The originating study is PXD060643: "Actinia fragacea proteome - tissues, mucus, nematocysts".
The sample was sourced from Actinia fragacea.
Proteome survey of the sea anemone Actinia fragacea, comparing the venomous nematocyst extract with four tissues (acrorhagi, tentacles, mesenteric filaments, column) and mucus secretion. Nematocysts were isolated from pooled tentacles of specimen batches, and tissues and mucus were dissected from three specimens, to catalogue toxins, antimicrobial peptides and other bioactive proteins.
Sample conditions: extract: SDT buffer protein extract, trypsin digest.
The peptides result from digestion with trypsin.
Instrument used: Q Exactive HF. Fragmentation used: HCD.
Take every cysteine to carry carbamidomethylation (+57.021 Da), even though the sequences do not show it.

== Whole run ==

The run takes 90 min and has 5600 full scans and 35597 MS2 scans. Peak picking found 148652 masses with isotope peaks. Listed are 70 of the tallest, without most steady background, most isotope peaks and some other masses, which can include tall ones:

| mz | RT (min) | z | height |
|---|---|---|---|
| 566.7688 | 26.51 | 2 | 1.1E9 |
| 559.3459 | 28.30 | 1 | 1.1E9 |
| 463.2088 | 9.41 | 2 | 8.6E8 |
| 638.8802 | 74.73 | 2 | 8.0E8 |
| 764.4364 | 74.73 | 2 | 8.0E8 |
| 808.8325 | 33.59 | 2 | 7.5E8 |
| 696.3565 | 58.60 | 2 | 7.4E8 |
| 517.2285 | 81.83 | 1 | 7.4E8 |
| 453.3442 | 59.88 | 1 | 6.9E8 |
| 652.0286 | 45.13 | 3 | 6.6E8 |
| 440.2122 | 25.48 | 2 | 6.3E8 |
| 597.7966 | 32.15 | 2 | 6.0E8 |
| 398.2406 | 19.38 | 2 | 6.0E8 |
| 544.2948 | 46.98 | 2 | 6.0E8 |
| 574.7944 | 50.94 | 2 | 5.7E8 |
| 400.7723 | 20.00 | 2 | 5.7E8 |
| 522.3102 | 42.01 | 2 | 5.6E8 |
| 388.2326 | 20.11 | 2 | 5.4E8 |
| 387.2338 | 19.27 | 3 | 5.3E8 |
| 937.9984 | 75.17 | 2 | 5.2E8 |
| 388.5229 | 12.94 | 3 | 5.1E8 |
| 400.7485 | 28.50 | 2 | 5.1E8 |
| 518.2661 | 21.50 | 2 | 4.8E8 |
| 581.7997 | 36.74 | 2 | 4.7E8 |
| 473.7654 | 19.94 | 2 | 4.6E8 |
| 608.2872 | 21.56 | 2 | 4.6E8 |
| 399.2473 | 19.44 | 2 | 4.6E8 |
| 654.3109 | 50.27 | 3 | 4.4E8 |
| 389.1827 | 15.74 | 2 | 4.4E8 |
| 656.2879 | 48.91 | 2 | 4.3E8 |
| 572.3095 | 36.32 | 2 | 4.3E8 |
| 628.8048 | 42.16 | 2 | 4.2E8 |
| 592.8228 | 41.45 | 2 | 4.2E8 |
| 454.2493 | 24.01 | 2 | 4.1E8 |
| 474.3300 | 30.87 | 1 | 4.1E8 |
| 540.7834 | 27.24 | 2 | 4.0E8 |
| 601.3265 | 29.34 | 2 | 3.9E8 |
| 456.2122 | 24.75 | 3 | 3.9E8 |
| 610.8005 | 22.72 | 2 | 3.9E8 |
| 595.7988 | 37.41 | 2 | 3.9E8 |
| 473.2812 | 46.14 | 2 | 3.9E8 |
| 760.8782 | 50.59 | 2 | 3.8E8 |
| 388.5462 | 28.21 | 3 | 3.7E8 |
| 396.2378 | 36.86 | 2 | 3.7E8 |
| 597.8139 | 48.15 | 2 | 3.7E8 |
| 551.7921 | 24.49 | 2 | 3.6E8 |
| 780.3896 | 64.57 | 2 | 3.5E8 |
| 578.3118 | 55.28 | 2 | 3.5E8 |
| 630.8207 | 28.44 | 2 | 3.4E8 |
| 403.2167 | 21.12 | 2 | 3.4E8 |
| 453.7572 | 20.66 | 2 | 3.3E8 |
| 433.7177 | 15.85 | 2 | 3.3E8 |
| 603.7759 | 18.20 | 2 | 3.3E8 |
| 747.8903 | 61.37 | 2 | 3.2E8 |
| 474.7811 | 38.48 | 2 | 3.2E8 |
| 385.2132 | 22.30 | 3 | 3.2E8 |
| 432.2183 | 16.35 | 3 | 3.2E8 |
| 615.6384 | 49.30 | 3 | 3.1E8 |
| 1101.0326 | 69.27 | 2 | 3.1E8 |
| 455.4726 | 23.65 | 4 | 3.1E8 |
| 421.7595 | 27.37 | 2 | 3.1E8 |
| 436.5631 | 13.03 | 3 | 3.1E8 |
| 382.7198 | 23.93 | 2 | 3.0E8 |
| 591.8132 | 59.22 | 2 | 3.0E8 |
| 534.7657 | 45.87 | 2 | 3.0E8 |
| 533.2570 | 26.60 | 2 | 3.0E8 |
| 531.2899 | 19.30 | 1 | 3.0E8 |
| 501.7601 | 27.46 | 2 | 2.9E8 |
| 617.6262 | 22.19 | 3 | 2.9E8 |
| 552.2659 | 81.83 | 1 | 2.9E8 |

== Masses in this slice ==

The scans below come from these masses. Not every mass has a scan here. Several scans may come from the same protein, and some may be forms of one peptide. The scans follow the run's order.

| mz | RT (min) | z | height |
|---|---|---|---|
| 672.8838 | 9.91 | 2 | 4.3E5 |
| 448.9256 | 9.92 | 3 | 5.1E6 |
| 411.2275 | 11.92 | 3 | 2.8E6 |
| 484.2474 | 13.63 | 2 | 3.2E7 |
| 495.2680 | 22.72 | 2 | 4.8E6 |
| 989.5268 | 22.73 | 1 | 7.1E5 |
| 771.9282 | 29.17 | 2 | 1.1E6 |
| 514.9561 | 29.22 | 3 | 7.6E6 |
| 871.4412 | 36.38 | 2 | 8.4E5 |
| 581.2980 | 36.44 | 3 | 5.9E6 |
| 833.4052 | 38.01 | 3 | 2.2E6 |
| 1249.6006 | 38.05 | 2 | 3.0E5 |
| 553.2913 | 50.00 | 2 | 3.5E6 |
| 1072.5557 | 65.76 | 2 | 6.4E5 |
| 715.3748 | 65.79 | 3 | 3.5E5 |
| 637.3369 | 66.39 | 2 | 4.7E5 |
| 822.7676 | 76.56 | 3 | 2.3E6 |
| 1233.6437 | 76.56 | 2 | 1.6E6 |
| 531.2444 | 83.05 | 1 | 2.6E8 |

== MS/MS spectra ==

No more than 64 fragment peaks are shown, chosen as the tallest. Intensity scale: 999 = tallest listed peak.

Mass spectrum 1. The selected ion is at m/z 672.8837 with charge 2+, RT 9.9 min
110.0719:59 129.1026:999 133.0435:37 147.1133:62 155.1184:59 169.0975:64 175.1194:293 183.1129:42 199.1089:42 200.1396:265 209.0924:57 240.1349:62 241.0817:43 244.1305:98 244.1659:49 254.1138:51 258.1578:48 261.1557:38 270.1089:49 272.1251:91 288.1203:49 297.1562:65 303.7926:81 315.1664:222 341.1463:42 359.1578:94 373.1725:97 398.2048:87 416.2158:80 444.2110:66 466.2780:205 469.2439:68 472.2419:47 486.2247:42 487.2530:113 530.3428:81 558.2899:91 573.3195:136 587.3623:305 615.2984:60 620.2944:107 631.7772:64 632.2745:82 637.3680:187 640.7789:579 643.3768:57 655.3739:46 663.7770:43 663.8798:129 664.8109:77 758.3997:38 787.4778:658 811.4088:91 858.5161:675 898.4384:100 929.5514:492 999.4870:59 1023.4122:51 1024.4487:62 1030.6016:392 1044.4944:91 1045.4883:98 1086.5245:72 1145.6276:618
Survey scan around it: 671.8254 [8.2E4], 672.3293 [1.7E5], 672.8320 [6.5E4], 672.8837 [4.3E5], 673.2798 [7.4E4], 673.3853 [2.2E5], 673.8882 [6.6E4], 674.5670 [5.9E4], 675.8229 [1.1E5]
Interpreted peaks: y1 = 175.1194, b2-NH3 = 183.1129, b2 = 200.1396, internal KD = 244.1305, internal DTA-H2O = 270.1089, internal DTA = 288.1203, b3-H2O = 297.1562, b3 = 315.1664, internal DTAA = 359.1578, b4-H2O = 398.2048, b4 = 416.2158, b5-H2O = 469.2439, b5 = 487.2530, y5 = 530.3428, b6 = 558.2899, y12 2+ = 573.3195, y6 = 587.3623, y13 2+ = 637.3680, precursor-H2O 2+ = 663.8798, b8 = 758.3997, y8 = 787.4778, y9 = 858.5161, y10 = 929.5514, y11 = 1030.6016, y12 = 1145.6276
Assignment: AKDTAALSGGGIKR 0.99

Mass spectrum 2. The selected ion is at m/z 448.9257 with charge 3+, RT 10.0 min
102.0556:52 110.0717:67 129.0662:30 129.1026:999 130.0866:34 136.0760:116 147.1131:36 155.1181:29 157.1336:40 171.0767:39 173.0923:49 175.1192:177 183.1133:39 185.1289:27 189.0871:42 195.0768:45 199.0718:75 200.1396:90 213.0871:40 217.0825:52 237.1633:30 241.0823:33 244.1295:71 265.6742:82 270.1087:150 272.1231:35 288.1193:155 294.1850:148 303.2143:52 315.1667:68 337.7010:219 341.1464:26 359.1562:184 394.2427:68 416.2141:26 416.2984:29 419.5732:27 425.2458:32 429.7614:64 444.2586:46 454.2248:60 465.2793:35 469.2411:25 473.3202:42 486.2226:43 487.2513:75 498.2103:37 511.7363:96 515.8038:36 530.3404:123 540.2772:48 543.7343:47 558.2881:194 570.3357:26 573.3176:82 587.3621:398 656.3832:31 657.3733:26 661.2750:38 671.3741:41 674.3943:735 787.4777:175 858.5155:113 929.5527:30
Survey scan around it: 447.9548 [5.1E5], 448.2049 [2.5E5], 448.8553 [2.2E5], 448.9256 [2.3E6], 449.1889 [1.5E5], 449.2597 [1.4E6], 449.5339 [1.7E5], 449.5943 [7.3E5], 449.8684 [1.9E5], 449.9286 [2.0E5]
Same neutral mass as scan 1, at another charge and at about the same time. Recurring here: that scan's b6, y1, y5, y6, y8, y9, y10 and y12 2+.
Interpreted peaks: internal AL-CO = 157.1336, internal TA = 173.0923, y1 = 175.1192, b2-NH3 = 183.1133, internal AL = 185.1289, internal DT-CO = 189.0871, internal DT-H2O = 199.0718, b2 = 200.1396, internal DT = 217.0825, y4 2+ = 237.1633, b5 2+ = 244.1295, y5 2+ = 265.6742, internal DTA-H2O = 270.1087, internal DTA = 288.1193, y6 2+ = 294.1850, y2 = 303.2143, b3 = 315.1667, y7 2+ = 337.7010, internal DTAA = 359.1562, y8 2+ = 394.2427, b4 = 416.2141, y3 = 416.2984, y13 3+ = 425.2458, y9 2+ = 429.7614, y10 2+ = 465.2793, b5-H2O = 469.2411, y4 = 473.3202, b5 = 487.2513, y11 2+ = 515.8038, y5 = 530.3404, b6-H2O = 540.2772, b6 = 558.2881, y6-NH3 = 570.3357, y12 2+ = 573.3176, y6 = 587.3621, y7-H2O = 656.3832, y7-NH3 = 657.3733, b7 = 671.3741, y7 = 674.3943, y8 = 787.4777, y9 = 858.5155, y10 = 929.5527
Assignment: AKDTAALSGGGIKR 0.99

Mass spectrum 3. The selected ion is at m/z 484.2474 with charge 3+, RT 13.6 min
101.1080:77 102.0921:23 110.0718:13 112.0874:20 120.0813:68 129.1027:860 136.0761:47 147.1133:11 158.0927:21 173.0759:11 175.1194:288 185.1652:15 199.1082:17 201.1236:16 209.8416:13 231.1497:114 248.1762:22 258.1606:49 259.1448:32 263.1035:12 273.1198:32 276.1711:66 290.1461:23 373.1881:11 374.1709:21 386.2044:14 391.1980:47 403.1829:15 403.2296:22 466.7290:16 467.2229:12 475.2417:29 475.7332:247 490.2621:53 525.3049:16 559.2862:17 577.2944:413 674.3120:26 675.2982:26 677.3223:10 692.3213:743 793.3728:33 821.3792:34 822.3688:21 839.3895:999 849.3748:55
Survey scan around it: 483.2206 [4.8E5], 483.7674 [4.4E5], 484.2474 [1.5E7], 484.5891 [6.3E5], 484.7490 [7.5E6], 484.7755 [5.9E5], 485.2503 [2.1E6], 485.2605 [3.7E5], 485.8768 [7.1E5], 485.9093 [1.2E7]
Interpreted peaks: -
Assignment: no reliable match

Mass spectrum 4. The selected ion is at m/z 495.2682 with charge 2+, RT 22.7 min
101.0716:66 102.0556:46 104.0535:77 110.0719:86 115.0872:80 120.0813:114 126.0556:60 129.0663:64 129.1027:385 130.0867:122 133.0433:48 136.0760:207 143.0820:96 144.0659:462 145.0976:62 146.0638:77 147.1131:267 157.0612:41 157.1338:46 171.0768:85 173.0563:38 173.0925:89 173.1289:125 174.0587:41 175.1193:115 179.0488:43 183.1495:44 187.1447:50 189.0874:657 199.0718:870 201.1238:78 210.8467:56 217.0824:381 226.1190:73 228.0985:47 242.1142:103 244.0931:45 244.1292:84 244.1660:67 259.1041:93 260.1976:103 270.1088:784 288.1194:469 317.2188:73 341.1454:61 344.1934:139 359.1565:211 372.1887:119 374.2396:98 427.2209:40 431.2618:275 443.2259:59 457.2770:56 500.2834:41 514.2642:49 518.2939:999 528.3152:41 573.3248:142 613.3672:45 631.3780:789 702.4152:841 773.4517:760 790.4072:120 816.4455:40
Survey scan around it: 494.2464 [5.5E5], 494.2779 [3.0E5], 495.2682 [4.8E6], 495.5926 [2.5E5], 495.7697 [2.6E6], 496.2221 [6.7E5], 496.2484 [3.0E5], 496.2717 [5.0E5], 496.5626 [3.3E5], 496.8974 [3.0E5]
Interpreted peaks: internal AA-CO = 115.0872, y1-H2O = 129.1027, y1-NH3 = 130.0867, internal AA = 143.0820, internal TA-CO = 145.0976, y1 = 147.1131, internal TA = 173.0925, internal LS-CO = 173.1289, a2 = 189.0874, b2-H2O = 199.0718, internal LS = 201.1238, b2 = 217.0824, internal TAA-H2O = 226.1190, internal TAA = 244.1292, internal SGGG = 259.1041, y2 = 260.1976, b3-H2O = 270.1088, b3 = 288.1194, y3 = 317.2188, b4-H2O = 341.1454, b4 = 359.1565, y4 = 374.2396, y5 = 431.2618, y6-H2O = 500.2834, y6 = 518.2939, y7-H2O = 613.3672, y7 = 631.3780, y8 = 702.4152, y9 = 773.4517
Assignment: DTAALSGGGIK 0.99

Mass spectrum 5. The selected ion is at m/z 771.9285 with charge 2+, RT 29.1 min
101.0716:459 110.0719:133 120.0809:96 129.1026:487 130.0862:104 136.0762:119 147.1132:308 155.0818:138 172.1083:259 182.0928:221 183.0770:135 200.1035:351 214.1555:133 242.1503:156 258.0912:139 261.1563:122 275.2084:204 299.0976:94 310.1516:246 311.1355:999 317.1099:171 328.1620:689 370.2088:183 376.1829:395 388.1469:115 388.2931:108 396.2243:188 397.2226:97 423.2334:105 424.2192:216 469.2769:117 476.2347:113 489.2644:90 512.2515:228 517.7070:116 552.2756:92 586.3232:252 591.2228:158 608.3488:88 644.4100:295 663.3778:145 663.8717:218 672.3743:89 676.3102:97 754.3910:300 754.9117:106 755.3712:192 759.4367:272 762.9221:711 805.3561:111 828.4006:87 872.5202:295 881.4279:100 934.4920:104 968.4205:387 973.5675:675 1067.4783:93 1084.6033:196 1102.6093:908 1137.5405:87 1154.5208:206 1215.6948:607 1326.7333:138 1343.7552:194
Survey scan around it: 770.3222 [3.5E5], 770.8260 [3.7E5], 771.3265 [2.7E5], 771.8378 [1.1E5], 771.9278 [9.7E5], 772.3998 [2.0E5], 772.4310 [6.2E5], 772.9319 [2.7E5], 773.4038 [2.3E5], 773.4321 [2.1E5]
Interpreted peaks: a1 = 101.0716, y1-H2O = 129.1026, y1-NH3 = 130.0862, y1 = 147.1132, a2 = 172.1083, b2-H2O = 182.0928, b2-NH3 = 183.0770, b2 = 200.1035, internal QI-CO = 214.1555, internal QI = 242.1503, y2 = 275.2084, b3-H2O = 310.1516, b3-NH3 = 311.1355, b3 = 328.1620, internal QQL = 370.2088, y3 = 388.2931, b4-H2O = 423.2334, b4-NH3 = 424.2192, b5-H2O = 552.2756, y10 2+ = 608.3488, y5 = 644.4100, y11-H2O 2+ = 663.3778, y11-NH3 2+ = 663.8717, y11 2+ = 672.3743, y6 = 759.4367, precursor-H2O 2+ = 762.9221, y7 = 872.5202, y8 = 973.5675, y9-H2O = 1084.6033, y9 = 1102.6093, y10 = 1215.6948, y11-NH3 = 1326.7333, y11 = 1343.7552
Assignment: QAQIETLDQQLKK 0.99
Another precursor seems to contribute: DSNASVYEAEAEEK (2+), giving b3 = 317.1099, b4 = 388.1469, y4 = 476.2347, y7 = 805.3561, y8 = 968.4205, y10 = 1154.5208

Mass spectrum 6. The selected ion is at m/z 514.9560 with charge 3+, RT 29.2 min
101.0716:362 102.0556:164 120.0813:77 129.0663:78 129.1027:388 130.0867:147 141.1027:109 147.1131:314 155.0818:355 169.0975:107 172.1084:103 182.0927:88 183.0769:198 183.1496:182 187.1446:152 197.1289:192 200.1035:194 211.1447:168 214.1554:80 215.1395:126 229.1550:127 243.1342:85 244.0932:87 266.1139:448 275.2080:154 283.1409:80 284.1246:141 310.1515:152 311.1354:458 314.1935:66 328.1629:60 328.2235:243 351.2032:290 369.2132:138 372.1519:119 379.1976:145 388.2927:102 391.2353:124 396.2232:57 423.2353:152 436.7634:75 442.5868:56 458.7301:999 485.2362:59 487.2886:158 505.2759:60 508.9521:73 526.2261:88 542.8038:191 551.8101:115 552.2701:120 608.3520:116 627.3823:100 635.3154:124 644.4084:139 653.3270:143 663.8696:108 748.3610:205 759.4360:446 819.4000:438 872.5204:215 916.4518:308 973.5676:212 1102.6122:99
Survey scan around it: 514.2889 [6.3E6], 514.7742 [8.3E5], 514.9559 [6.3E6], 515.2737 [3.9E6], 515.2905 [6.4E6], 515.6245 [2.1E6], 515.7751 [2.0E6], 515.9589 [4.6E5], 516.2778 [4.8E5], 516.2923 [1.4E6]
The same neutral mass as scan 5, at another charge and at about the same time. The peaks in common include scan 5's y2, y3, y5, y6, y7, y8, y9 and y10 2+.
Interpreted peaks: a1 = 101.0716, immonium E = 102.0556, y1-H2O = 129.1027, y1-NH3 = 130.0867, y1 = 147.1131, a2 = 172.1084, b2-H2O = 182.0927, b2-NH3 = 183.0769, internal TL-CO = 187.1446, internal TL-H2O = 197.1289, b2 = 200.1035, internal TL = 215.1395, internal IE = 243.1342, internal DQ = 244.0932, y2 = 275.2080, b3-H2O = 310.1515, b3-NH3 = 311.1354, y5-NH3 2+ = 314.1935, b3 = 328.1629, internal DQQ = 372.1519, y3 = 388.2927, b4-H2O = 423.2353, y7 2+ = 436.7634, internal LDQQ = 485.2362, y8 2+ = 487.2886, precursor-H2O 3+ = 508.9521, y9-H2O 2+ = 542.8038, y9 2+ = 551.8101, y10 2+ = 608.3520, y5-NH3 = 627.3823, y5 = 644.4084, b6-H2O = 653.3270, y11-NH3 2+ = 663.8696, y6 = 759.4360, y7 = 872.5204, y8 = 973.5676, y9 = 1102.6122
Assignment: QAQIETLDQQLKK 0.99
Another precursor seems to contribute: IPANENPFK (2+), giving b2 = 211.1447, y3 = 391.2353, b4 = 396.2232, y4 = 505.2759, y6 = 748.3610, y7 = 819.4000, y8 = 916.4518

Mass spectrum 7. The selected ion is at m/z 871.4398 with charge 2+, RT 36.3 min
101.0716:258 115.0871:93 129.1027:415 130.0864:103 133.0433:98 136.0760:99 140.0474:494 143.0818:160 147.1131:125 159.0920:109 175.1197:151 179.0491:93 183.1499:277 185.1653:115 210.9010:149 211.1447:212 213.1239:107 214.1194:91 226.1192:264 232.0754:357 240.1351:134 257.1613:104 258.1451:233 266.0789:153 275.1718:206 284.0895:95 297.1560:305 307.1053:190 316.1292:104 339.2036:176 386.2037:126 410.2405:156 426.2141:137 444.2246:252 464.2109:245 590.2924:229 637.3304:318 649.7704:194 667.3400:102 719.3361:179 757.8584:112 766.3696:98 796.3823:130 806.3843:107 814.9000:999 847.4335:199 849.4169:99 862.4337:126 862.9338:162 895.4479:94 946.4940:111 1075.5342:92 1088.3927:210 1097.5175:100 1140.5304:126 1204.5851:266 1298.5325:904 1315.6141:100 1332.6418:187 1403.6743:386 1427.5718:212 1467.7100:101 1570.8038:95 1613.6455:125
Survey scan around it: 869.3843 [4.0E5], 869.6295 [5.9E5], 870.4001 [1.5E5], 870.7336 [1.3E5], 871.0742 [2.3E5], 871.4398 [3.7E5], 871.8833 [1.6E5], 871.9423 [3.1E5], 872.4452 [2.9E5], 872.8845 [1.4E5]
Interpreted peaks: immonium Q = 101.0716, y1-H2O = 129.1027, y1-NH3 = 130.0864, y1 = 147.1131, immonium W = 159.0920, a2 = 183.1499, b2 = 211.1447, internal PQ = 226.1192, y2-H2O = 257.1613, y2-NH3 = 258.1451, y2 = 275.1718, internal PQA = 297.1560, internal EW = 316.1292, b3 = 339.2036, y3-H2O = 386.2037, b4 = 410.2405, internal KEW-H2O = 426.2141, internal KEW = 444.2246, y4 = 590.2924, b6 = 667.3400, y5 = 719.3361, y12-NH3 2+ = 757.8584, y12 2+ = 766.3696, b7 = 796.3823, y13-NH3 2+ = 806.3843, y13 2+ = 814.9000, y6 = 847.4335, precursor-H2O 2+ = 862.4337, precursor-NH3 2+ = 862.9338, b8 = 895.4479, y7 = 946.4940, y8 = 1075.5342, y9 = 1204.5851, y10-NH3 = 1315.6141, y10 = 1332.6418, y11 = 1403.6743, b12 = 1467.7100
Assignment: LPQAQEEVKEWEQK 0.99

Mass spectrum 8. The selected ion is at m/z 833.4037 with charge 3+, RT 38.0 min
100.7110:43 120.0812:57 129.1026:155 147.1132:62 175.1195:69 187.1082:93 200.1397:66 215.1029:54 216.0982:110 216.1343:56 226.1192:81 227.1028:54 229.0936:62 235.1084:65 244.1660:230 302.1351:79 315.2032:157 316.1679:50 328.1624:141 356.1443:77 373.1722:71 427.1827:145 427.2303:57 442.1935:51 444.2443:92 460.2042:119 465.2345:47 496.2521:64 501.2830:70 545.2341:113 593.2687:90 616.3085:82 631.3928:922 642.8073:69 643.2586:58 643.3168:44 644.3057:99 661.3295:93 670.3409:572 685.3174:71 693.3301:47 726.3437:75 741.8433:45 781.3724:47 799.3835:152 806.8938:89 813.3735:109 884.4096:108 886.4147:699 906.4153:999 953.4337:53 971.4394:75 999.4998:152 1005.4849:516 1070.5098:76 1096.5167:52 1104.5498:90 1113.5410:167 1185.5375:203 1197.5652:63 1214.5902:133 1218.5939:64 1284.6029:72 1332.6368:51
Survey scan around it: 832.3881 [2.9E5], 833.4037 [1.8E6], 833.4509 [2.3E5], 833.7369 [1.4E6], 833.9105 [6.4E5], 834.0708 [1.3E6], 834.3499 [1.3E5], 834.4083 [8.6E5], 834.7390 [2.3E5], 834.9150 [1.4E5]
Interpreted peaks: y1-H2O = 129.1026, y1 = 147.1132, internal SV = 187.1082, internal VD = 215.1029, internal TN = 216.0982, b2 = 216.1343, internal PQ = 226.1192, internal EP = 227.1028, y2 = 244.1660, internal SVD = 302.1351, y3 = 315.2032, internal QGAA = 328.1624, internal EPE = 356.1443, internal KDE = 373.1722, internal PEEA = 427.1827, b4-H2O = 442.1935, y4 = 444.2443, b4 = 460.2042, b12 2+ = 593.2687, b13 2+ = 642.8073, y6 = 670.3409, b6 = 685.3174, b14 2+ = 693.3301, b15-NH3 2+ = 741.8433, y7-H2O = 781.3724, y7 = 799.3835, b16 2+ = 806.8938, b8 = 813.3735, b9 = 884.4096, y8 = 886.4147, b18-NH3 2+ = 906.4153, b10-H2O = 953.4337, b10 = 971.4394, y9 = 999.4998, b11 = 1070.5098, y10-NH3 = 1096.5167, y10 = 1113.5410, b12 = 1185.5375, y11-NH3 = 1197.5652, y11 = 1214.5902, b13 = 1284.6029
Assignment: SKDEPQGAASVDVTNLSEPEEAPK 0.99

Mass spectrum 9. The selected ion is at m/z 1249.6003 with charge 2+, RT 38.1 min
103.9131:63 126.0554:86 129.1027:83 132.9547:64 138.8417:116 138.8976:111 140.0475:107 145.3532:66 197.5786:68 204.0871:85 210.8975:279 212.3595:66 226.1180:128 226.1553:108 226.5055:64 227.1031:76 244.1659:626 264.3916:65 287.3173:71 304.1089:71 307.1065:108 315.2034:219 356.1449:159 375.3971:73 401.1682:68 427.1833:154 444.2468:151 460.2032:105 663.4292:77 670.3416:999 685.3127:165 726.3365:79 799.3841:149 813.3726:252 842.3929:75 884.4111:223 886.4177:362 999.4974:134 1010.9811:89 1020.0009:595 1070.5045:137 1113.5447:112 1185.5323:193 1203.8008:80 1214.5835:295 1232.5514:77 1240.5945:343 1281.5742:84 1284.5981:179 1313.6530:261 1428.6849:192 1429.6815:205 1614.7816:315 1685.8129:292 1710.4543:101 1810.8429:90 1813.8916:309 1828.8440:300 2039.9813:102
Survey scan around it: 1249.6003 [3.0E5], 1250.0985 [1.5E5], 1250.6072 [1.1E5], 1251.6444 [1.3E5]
Same neutral mass as scan 8, in a different charge state and at about the same time. Recurring here: scan 8's y3, y4, y6, y7, y8, y9, y10 and y11.
Interpreted peaks: y1-H2O = 129.1027, internal PQ = 226.1180, y2-H2O = 226.1553, internal EP = 227.1031, y2 = 244.1659, y3 = 315.2034, internal EPE = 356.1449, internal PEEA = 427.1833, y4 = 444.2468, b4 = 460.2032, y6 = 670.3416, b6 = 685.3127, y7 = 799.3841, b8 = 813.3726, b9 = 884.4111, y8 = 886.4177, y9 = 999.4974, y20-H2O 2+ = 1010.9811, y20 2+ = 1020.0009, b11 = 1070.5045, y10 = 1113.5447, b12 = 1185.5323, y11 = 1214.5835, precursor-H2O 2+ = 1240.5945, b13 = 1284.5981, y12 = 1313.6530, y13 = 1428.6849, y13 isotope = 1429.6815, y15 = 1614.7816, y16 = 1685.8129, b18-H2O = 1810.8429, y18 = 1813.8916, b18 = 1828.8440
Assignment: SKDEPQGAASVDVTNLSEPEEAPK 0.99

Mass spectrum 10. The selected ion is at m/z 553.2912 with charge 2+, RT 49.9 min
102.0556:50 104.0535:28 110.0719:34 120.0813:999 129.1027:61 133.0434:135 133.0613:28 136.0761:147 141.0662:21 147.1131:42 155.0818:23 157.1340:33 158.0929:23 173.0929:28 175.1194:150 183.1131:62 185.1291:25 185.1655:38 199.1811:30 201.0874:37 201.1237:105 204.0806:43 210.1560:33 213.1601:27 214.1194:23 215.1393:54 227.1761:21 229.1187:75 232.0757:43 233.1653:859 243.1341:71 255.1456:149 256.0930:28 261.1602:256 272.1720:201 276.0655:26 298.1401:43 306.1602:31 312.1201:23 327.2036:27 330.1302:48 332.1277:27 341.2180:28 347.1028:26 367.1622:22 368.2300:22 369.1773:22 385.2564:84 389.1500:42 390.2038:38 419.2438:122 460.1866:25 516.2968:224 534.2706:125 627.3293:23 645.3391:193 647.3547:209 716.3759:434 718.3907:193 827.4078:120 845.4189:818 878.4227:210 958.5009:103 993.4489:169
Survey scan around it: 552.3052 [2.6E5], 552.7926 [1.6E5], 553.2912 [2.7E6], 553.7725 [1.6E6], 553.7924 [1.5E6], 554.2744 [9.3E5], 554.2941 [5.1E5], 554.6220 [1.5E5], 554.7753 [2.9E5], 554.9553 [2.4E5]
Interpreted peaks: immonium E = 102.0556, immonium M = 104.0535, immonium F = 120.0813, y1-NH3 = 158.0929, internal EA-CO = 173.0929, y1 = 175.1194, internal EA = 201.0874, internal LE-CO = 215.1393, a2 = 233.1653, internal LE = 243.1341, y2-NH3 = 255.1456, b2 = 261.1602, y2 = 272.1720, internal EAE-H2O = 312.1201, internal EAE = 330.1302, internal AEM = 332.1277, y3-NH3 = 368.2300, y3 = 385.2564, b3 = 390.2038, y4 = 516.2968, y5-H2O = 627.3293, y5 = 645.3391, y6 = 716.3759, y7-H2O = 827.4078, y7 = 845.4189, y8 = 958.5009
Assignment: FLEAEMLPR 0.99

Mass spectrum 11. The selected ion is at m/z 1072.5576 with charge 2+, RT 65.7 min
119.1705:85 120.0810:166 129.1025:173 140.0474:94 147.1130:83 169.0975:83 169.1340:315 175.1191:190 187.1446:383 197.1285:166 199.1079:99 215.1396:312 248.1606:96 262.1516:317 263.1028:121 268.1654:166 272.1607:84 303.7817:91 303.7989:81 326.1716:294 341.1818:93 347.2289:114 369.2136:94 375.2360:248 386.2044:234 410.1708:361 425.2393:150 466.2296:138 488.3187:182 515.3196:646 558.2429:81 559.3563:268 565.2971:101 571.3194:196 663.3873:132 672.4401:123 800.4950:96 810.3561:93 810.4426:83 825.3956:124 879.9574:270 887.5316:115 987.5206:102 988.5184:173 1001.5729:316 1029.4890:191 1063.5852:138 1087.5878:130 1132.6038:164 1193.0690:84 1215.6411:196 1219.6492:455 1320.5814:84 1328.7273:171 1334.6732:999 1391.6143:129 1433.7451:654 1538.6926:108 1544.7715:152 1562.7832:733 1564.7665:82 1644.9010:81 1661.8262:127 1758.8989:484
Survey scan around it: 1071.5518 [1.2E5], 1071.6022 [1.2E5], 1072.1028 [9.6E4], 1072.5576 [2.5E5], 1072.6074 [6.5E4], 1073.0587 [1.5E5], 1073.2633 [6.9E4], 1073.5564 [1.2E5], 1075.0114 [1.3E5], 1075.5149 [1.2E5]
Interpreted peaks: y1 = 175.1191, a2 = 187.1446, b2-H2O = 197.1285, b2 = 215.1396, y2 = 262.1516, b3 = 272.1607, internal PVE = 326.1716, y3 = 375.2360, b4 = 386.2044, internal PVEV = 425.2393, b5-NH3 = 466.2296, y4 = 488.3187, y5 = 559.3563, b6-NH3 = 565.2971, y6 = 672.4401, y7 = 800.4950, b8 = 810.4426, y16 2+ = 879.9574, y8 = 887.5316, y9 = 1001.5729, y10 = 1132.6038, y11 = 1219.6492, y12 = 1334.6732, y13 = 1433.7451, y14-H2O = 1544.7715, y14 = 1562.7832, y16 = 1758.8989
Assignment: TIGNPVEVDSMNSQLALISR 0.99

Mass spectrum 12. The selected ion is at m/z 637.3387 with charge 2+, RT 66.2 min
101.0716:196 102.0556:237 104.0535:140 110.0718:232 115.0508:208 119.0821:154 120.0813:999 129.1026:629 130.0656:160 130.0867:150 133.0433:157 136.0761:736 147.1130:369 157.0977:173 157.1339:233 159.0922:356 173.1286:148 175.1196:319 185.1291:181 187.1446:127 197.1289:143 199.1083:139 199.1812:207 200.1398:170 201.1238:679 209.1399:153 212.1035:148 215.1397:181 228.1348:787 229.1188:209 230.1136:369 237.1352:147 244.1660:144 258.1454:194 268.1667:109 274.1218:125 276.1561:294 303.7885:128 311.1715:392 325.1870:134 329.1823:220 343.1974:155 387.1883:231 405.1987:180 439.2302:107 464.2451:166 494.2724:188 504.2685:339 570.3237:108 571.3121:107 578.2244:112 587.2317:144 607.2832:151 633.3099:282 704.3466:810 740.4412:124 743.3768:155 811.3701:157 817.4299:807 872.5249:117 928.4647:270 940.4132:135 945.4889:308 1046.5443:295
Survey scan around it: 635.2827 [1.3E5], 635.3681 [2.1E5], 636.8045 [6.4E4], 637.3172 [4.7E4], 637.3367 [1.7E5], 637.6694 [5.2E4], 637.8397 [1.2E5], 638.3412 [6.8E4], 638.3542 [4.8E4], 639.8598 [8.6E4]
Interpreted peaks: immonium Q = 101.0716, immonium E = 102.0556, b1 = 115.0508, y1-H2O = 129.1026, y1-NH3 = 130.0867, y1 = 147.1130, internal LA-CO = 157.1339, internal LA = 185.1291, internal LT-CO = 187.1446, internal LT-H2O = 197.1289, a2 = 200.1398, internal EV-CO = 201.1238, internal TQ-H2O = 212.1035, internal LT = 215.1397, b2 = 228.1348, internal EV = 229.1188, internal TQ = 230.1136, y2-H2O = 258.1454, y2 = 276.1561, b3-H2O = 311.1715, internal LTQ-H2O = 325.1870, b3 = 329.1823, internal LTQ = 343.1974, y3-H2O = 387.1883, y3 = 405.1987, b4-H2O = 439.2302, y8-H2O 2+ = 464.2451, y4 = 504.2685, b5 = 570.3237, y10-H2O 2+ = 571.3121, y5 = 633.3099, y6 = 704.3466, y7 = 817.4299, y8-NH3 = 928.4647, y8 = 945.4889, y9 = 1046.5443
Assignment: (+43.01)-ALTQLAEVEEK 0.90

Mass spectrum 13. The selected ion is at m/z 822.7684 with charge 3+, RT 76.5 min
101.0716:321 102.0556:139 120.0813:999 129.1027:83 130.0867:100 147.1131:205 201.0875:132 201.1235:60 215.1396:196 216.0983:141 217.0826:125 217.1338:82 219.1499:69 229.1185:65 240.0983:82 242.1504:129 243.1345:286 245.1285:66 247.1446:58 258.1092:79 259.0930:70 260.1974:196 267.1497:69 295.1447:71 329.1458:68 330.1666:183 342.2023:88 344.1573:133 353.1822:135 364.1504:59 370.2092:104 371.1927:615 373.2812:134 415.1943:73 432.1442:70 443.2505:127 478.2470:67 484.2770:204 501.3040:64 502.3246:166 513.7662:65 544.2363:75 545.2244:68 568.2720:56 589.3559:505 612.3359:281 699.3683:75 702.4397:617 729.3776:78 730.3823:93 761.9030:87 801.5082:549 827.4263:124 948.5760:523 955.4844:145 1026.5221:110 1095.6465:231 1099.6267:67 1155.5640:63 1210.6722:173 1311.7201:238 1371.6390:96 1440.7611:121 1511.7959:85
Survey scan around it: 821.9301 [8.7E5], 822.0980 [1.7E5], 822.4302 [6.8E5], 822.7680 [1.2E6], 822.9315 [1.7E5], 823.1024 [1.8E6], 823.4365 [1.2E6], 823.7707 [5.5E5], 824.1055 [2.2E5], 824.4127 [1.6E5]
Interpreted peaks: immonium Q = 101.0716, immonium E = 102.0556, immonium F = 120.0813, y1-H2O = 129.1027, y1-NH3 = 130.0867, y1 = 147.1131, internal AE = 201.0875, internal LS = 201.1235, a2 = 215.1396, internal QS = 216.0983, internal TD = 217.0826, internal FV-CO = 219.1499, internal EQ-H2O = 240.0983, internal QL = 242.1504, b2 = 243.1345, internal FV = 247.1446, internal EQ = 258.1092, y2 = 260.1974, internal FF-CO = 267.1497, internal FF = 295.1447, internal QAE = 329.1458, internal LSE = 330.1666, internal QSQ = 344.1573, b3-H2O = 353.1822, internal TDF = 364.1504, internal QLQ = 370.2092, b3 = 371.1927, y3 = 373.2812, internal SQQA = 415.1943, internal LSEL = 443.2505, b4 = 484.2770, y4 = 502.3246, y5 = 589.3559, b5 = 612.3359, b6 = 699.3683, y6 = 702.4397, y7 = 801.5082, b7 = 827.4263, y8 = 948.5760, b8 = 955.4844, b9 = 1026.5221, y9 = 1095.6465, b10 = 1155.5640, y10 = 1210.6722, y11 = 1311.7201, b12 = 1371.6390, y12 = 1440.7611, y13 = 1511.7959
Assignment: IEQLQSQQAETDFFVLSELLK 0.99

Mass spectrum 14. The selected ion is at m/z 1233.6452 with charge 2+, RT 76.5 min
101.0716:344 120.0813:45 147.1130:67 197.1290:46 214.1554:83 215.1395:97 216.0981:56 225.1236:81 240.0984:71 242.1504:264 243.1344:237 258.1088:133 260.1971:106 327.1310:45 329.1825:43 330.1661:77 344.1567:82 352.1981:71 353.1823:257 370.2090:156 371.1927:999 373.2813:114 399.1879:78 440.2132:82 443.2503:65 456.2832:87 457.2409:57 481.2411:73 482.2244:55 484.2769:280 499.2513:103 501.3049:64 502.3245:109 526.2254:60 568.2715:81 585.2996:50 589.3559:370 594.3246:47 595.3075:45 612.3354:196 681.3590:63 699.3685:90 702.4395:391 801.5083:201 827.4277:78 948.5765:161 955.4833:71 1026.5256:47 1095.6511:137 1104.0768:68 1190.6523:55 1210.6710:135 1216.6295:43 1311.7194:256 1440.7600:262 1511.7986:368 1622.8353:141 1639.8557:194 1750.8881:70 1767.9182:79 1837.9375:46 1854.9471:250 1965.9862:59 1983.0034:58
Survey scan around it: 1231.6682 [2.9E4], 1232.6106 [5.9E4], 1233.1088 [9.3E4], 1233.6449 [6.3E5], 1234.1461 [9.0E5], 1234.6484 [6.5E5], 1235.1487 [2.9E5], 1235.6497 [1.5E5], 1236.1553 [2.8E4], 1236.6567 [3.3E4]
Same neutral mass as scan 13, in a different charge state and at about the same time. Shared peaks include that scan's y6, y7, y8, y9, y10, y11, y12 and y13.
Interpreted peaks: immonium Q = 101.0716, immonium F = 120.0813, y1 = 147.1130, internal QL-CO = 214.1554, a2 = 215.1395, internal QS = 216.0981, b2-H2O = 225.1236, internal EQ-H2O = 240.0984, internal QL = 242.1504, b2 = 243.1344, internal EQ = 258.1088, y2 = 260.1971, internal LQS = 329.1825, internal LSE = 330.1661, internal QSQ = 344.1567, b3-H2O = 353.1823, internal QLQ = 370.2090, b3 = 371.1927, y3 = 373.2813, internal LSEL = 443.2503, a4 = 456.2832, internal QLQS = 457.2409, b4 = 484.2769, internal EQLQ = 499.2513, y4 = 502.3245, y5 = 589.3559, b5-H2O = 594.3246, b5-NH3 = 595.3075, b5 = 612.3354, b6-H2O = 681.3590, b6 = 699.3685, y6 = 702.4395, y7 = 801.5083, b7 = 827.4277, y8 = 948.5765, b8 = 955.4833, b9 = 1026.5256, y9 = 1095.6511, y10 = 1210.6710, y11 = 1311.7194, y12 = 1440.7600, y13 = 1511.7986, y14-NH3 = 1622.8353, y14 = 1639.8557, y15-NH3 = 1750.8881, y15 = 1767.9182, y16-NH3 = 1837.9375, y16 = 1854.9471, y17-NH3 = 1965.9862, y17 = 1983.0034
Assignment: IEQLQSQQAETDFFVLSELLK 0.99

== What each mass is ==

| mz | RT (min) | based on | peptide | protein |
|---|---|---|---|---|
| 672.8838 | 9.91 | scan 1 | AKDTAALSGGGIKR | Sorting nexin-2 (A0A6P8IA27) |
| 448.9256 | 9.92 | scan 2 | AKDTAALSGGGIKR | Sorting nexin-2 (A0A6P8IA27) |
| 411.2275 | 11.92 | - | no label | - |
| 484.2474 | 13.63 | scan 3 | no label | - |
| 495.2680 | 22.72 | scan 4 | DTAALSGGGIK | Sorting nexin-2 (A0A6P8IA27) |
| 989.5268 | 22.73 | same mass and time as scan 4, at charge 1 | DTAALSGGGIK | Sorting nexin-2 (A0A6P8IA27) |
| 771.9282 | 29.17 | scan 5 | QAQIETLDQQLKK | Sorting nexin-2 (A0A6P8IA27) |
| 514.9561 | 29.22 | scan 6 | QAQIETLDQQLKK | Sorting nexin-2 (A0A6P8IA27) |
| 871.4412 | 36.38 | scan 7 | LPQAQEEVKEWEQK | Sorting nexin-2 (A0A6P8IA27) |
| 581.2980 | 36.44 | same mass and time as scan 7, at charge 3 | LPQAQEEVKEWEQK | Sorting nexin-2 (A0A6P8IA27) |
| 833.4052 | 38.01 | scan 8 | SKDEPQGAASVDVTNLSEPEEAPK | Sorting nexin-2 (A0A6P8IA27) |
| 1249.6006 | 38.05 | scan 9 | SKDEPQGAASVDVTNLSEPEEAPK | Sorting nexin-2 (A0A6P8IA27) |
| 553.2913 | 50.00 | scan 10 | FLEAEMLPR | Sorting nexin-2 (A0A6P8IA27) |
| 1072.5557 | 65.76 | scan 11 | TIGNPVEVDSMNSQLALISR | Coiled-coil domain-containing protein CG32809-like isoform X3 (A0A6P8IMI1) |
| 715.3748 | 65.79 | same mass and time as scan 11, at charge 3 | TIGNPVEVDSMNSQLALISR | Coiled-coil domain-containing protein CG32809-like isoform X3 (A0A6P8IMI1) |
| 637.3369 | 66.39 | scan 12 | (+43.01)-ALTQLAEVEEK | Sorting nexin-2 (A0A6P8IA27) |
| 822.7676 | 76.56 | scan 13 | IEQLQSQQAETDFFVLSELLK | Sorting nexin-2 (A0A6P8IA27) |
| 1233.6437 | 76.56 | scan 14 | IEQLQSQQAETDFFVLSELLK | Sorting nexin-2 (A0A6P8IA27) |
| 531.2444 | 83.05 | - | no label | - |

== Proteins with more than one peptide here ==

- Scans 1, 2, 4, 5, 6, 7, 8, 9, 10, 12, 13 and 14: 8 peptides of Sorting nexin-2 (LOC116297462, A0A6P8IA27, Actinia tenebrosa). These scans cover residues 68-91, 235-257, 284-296, 337-368 and 417-430 of its 493 residues.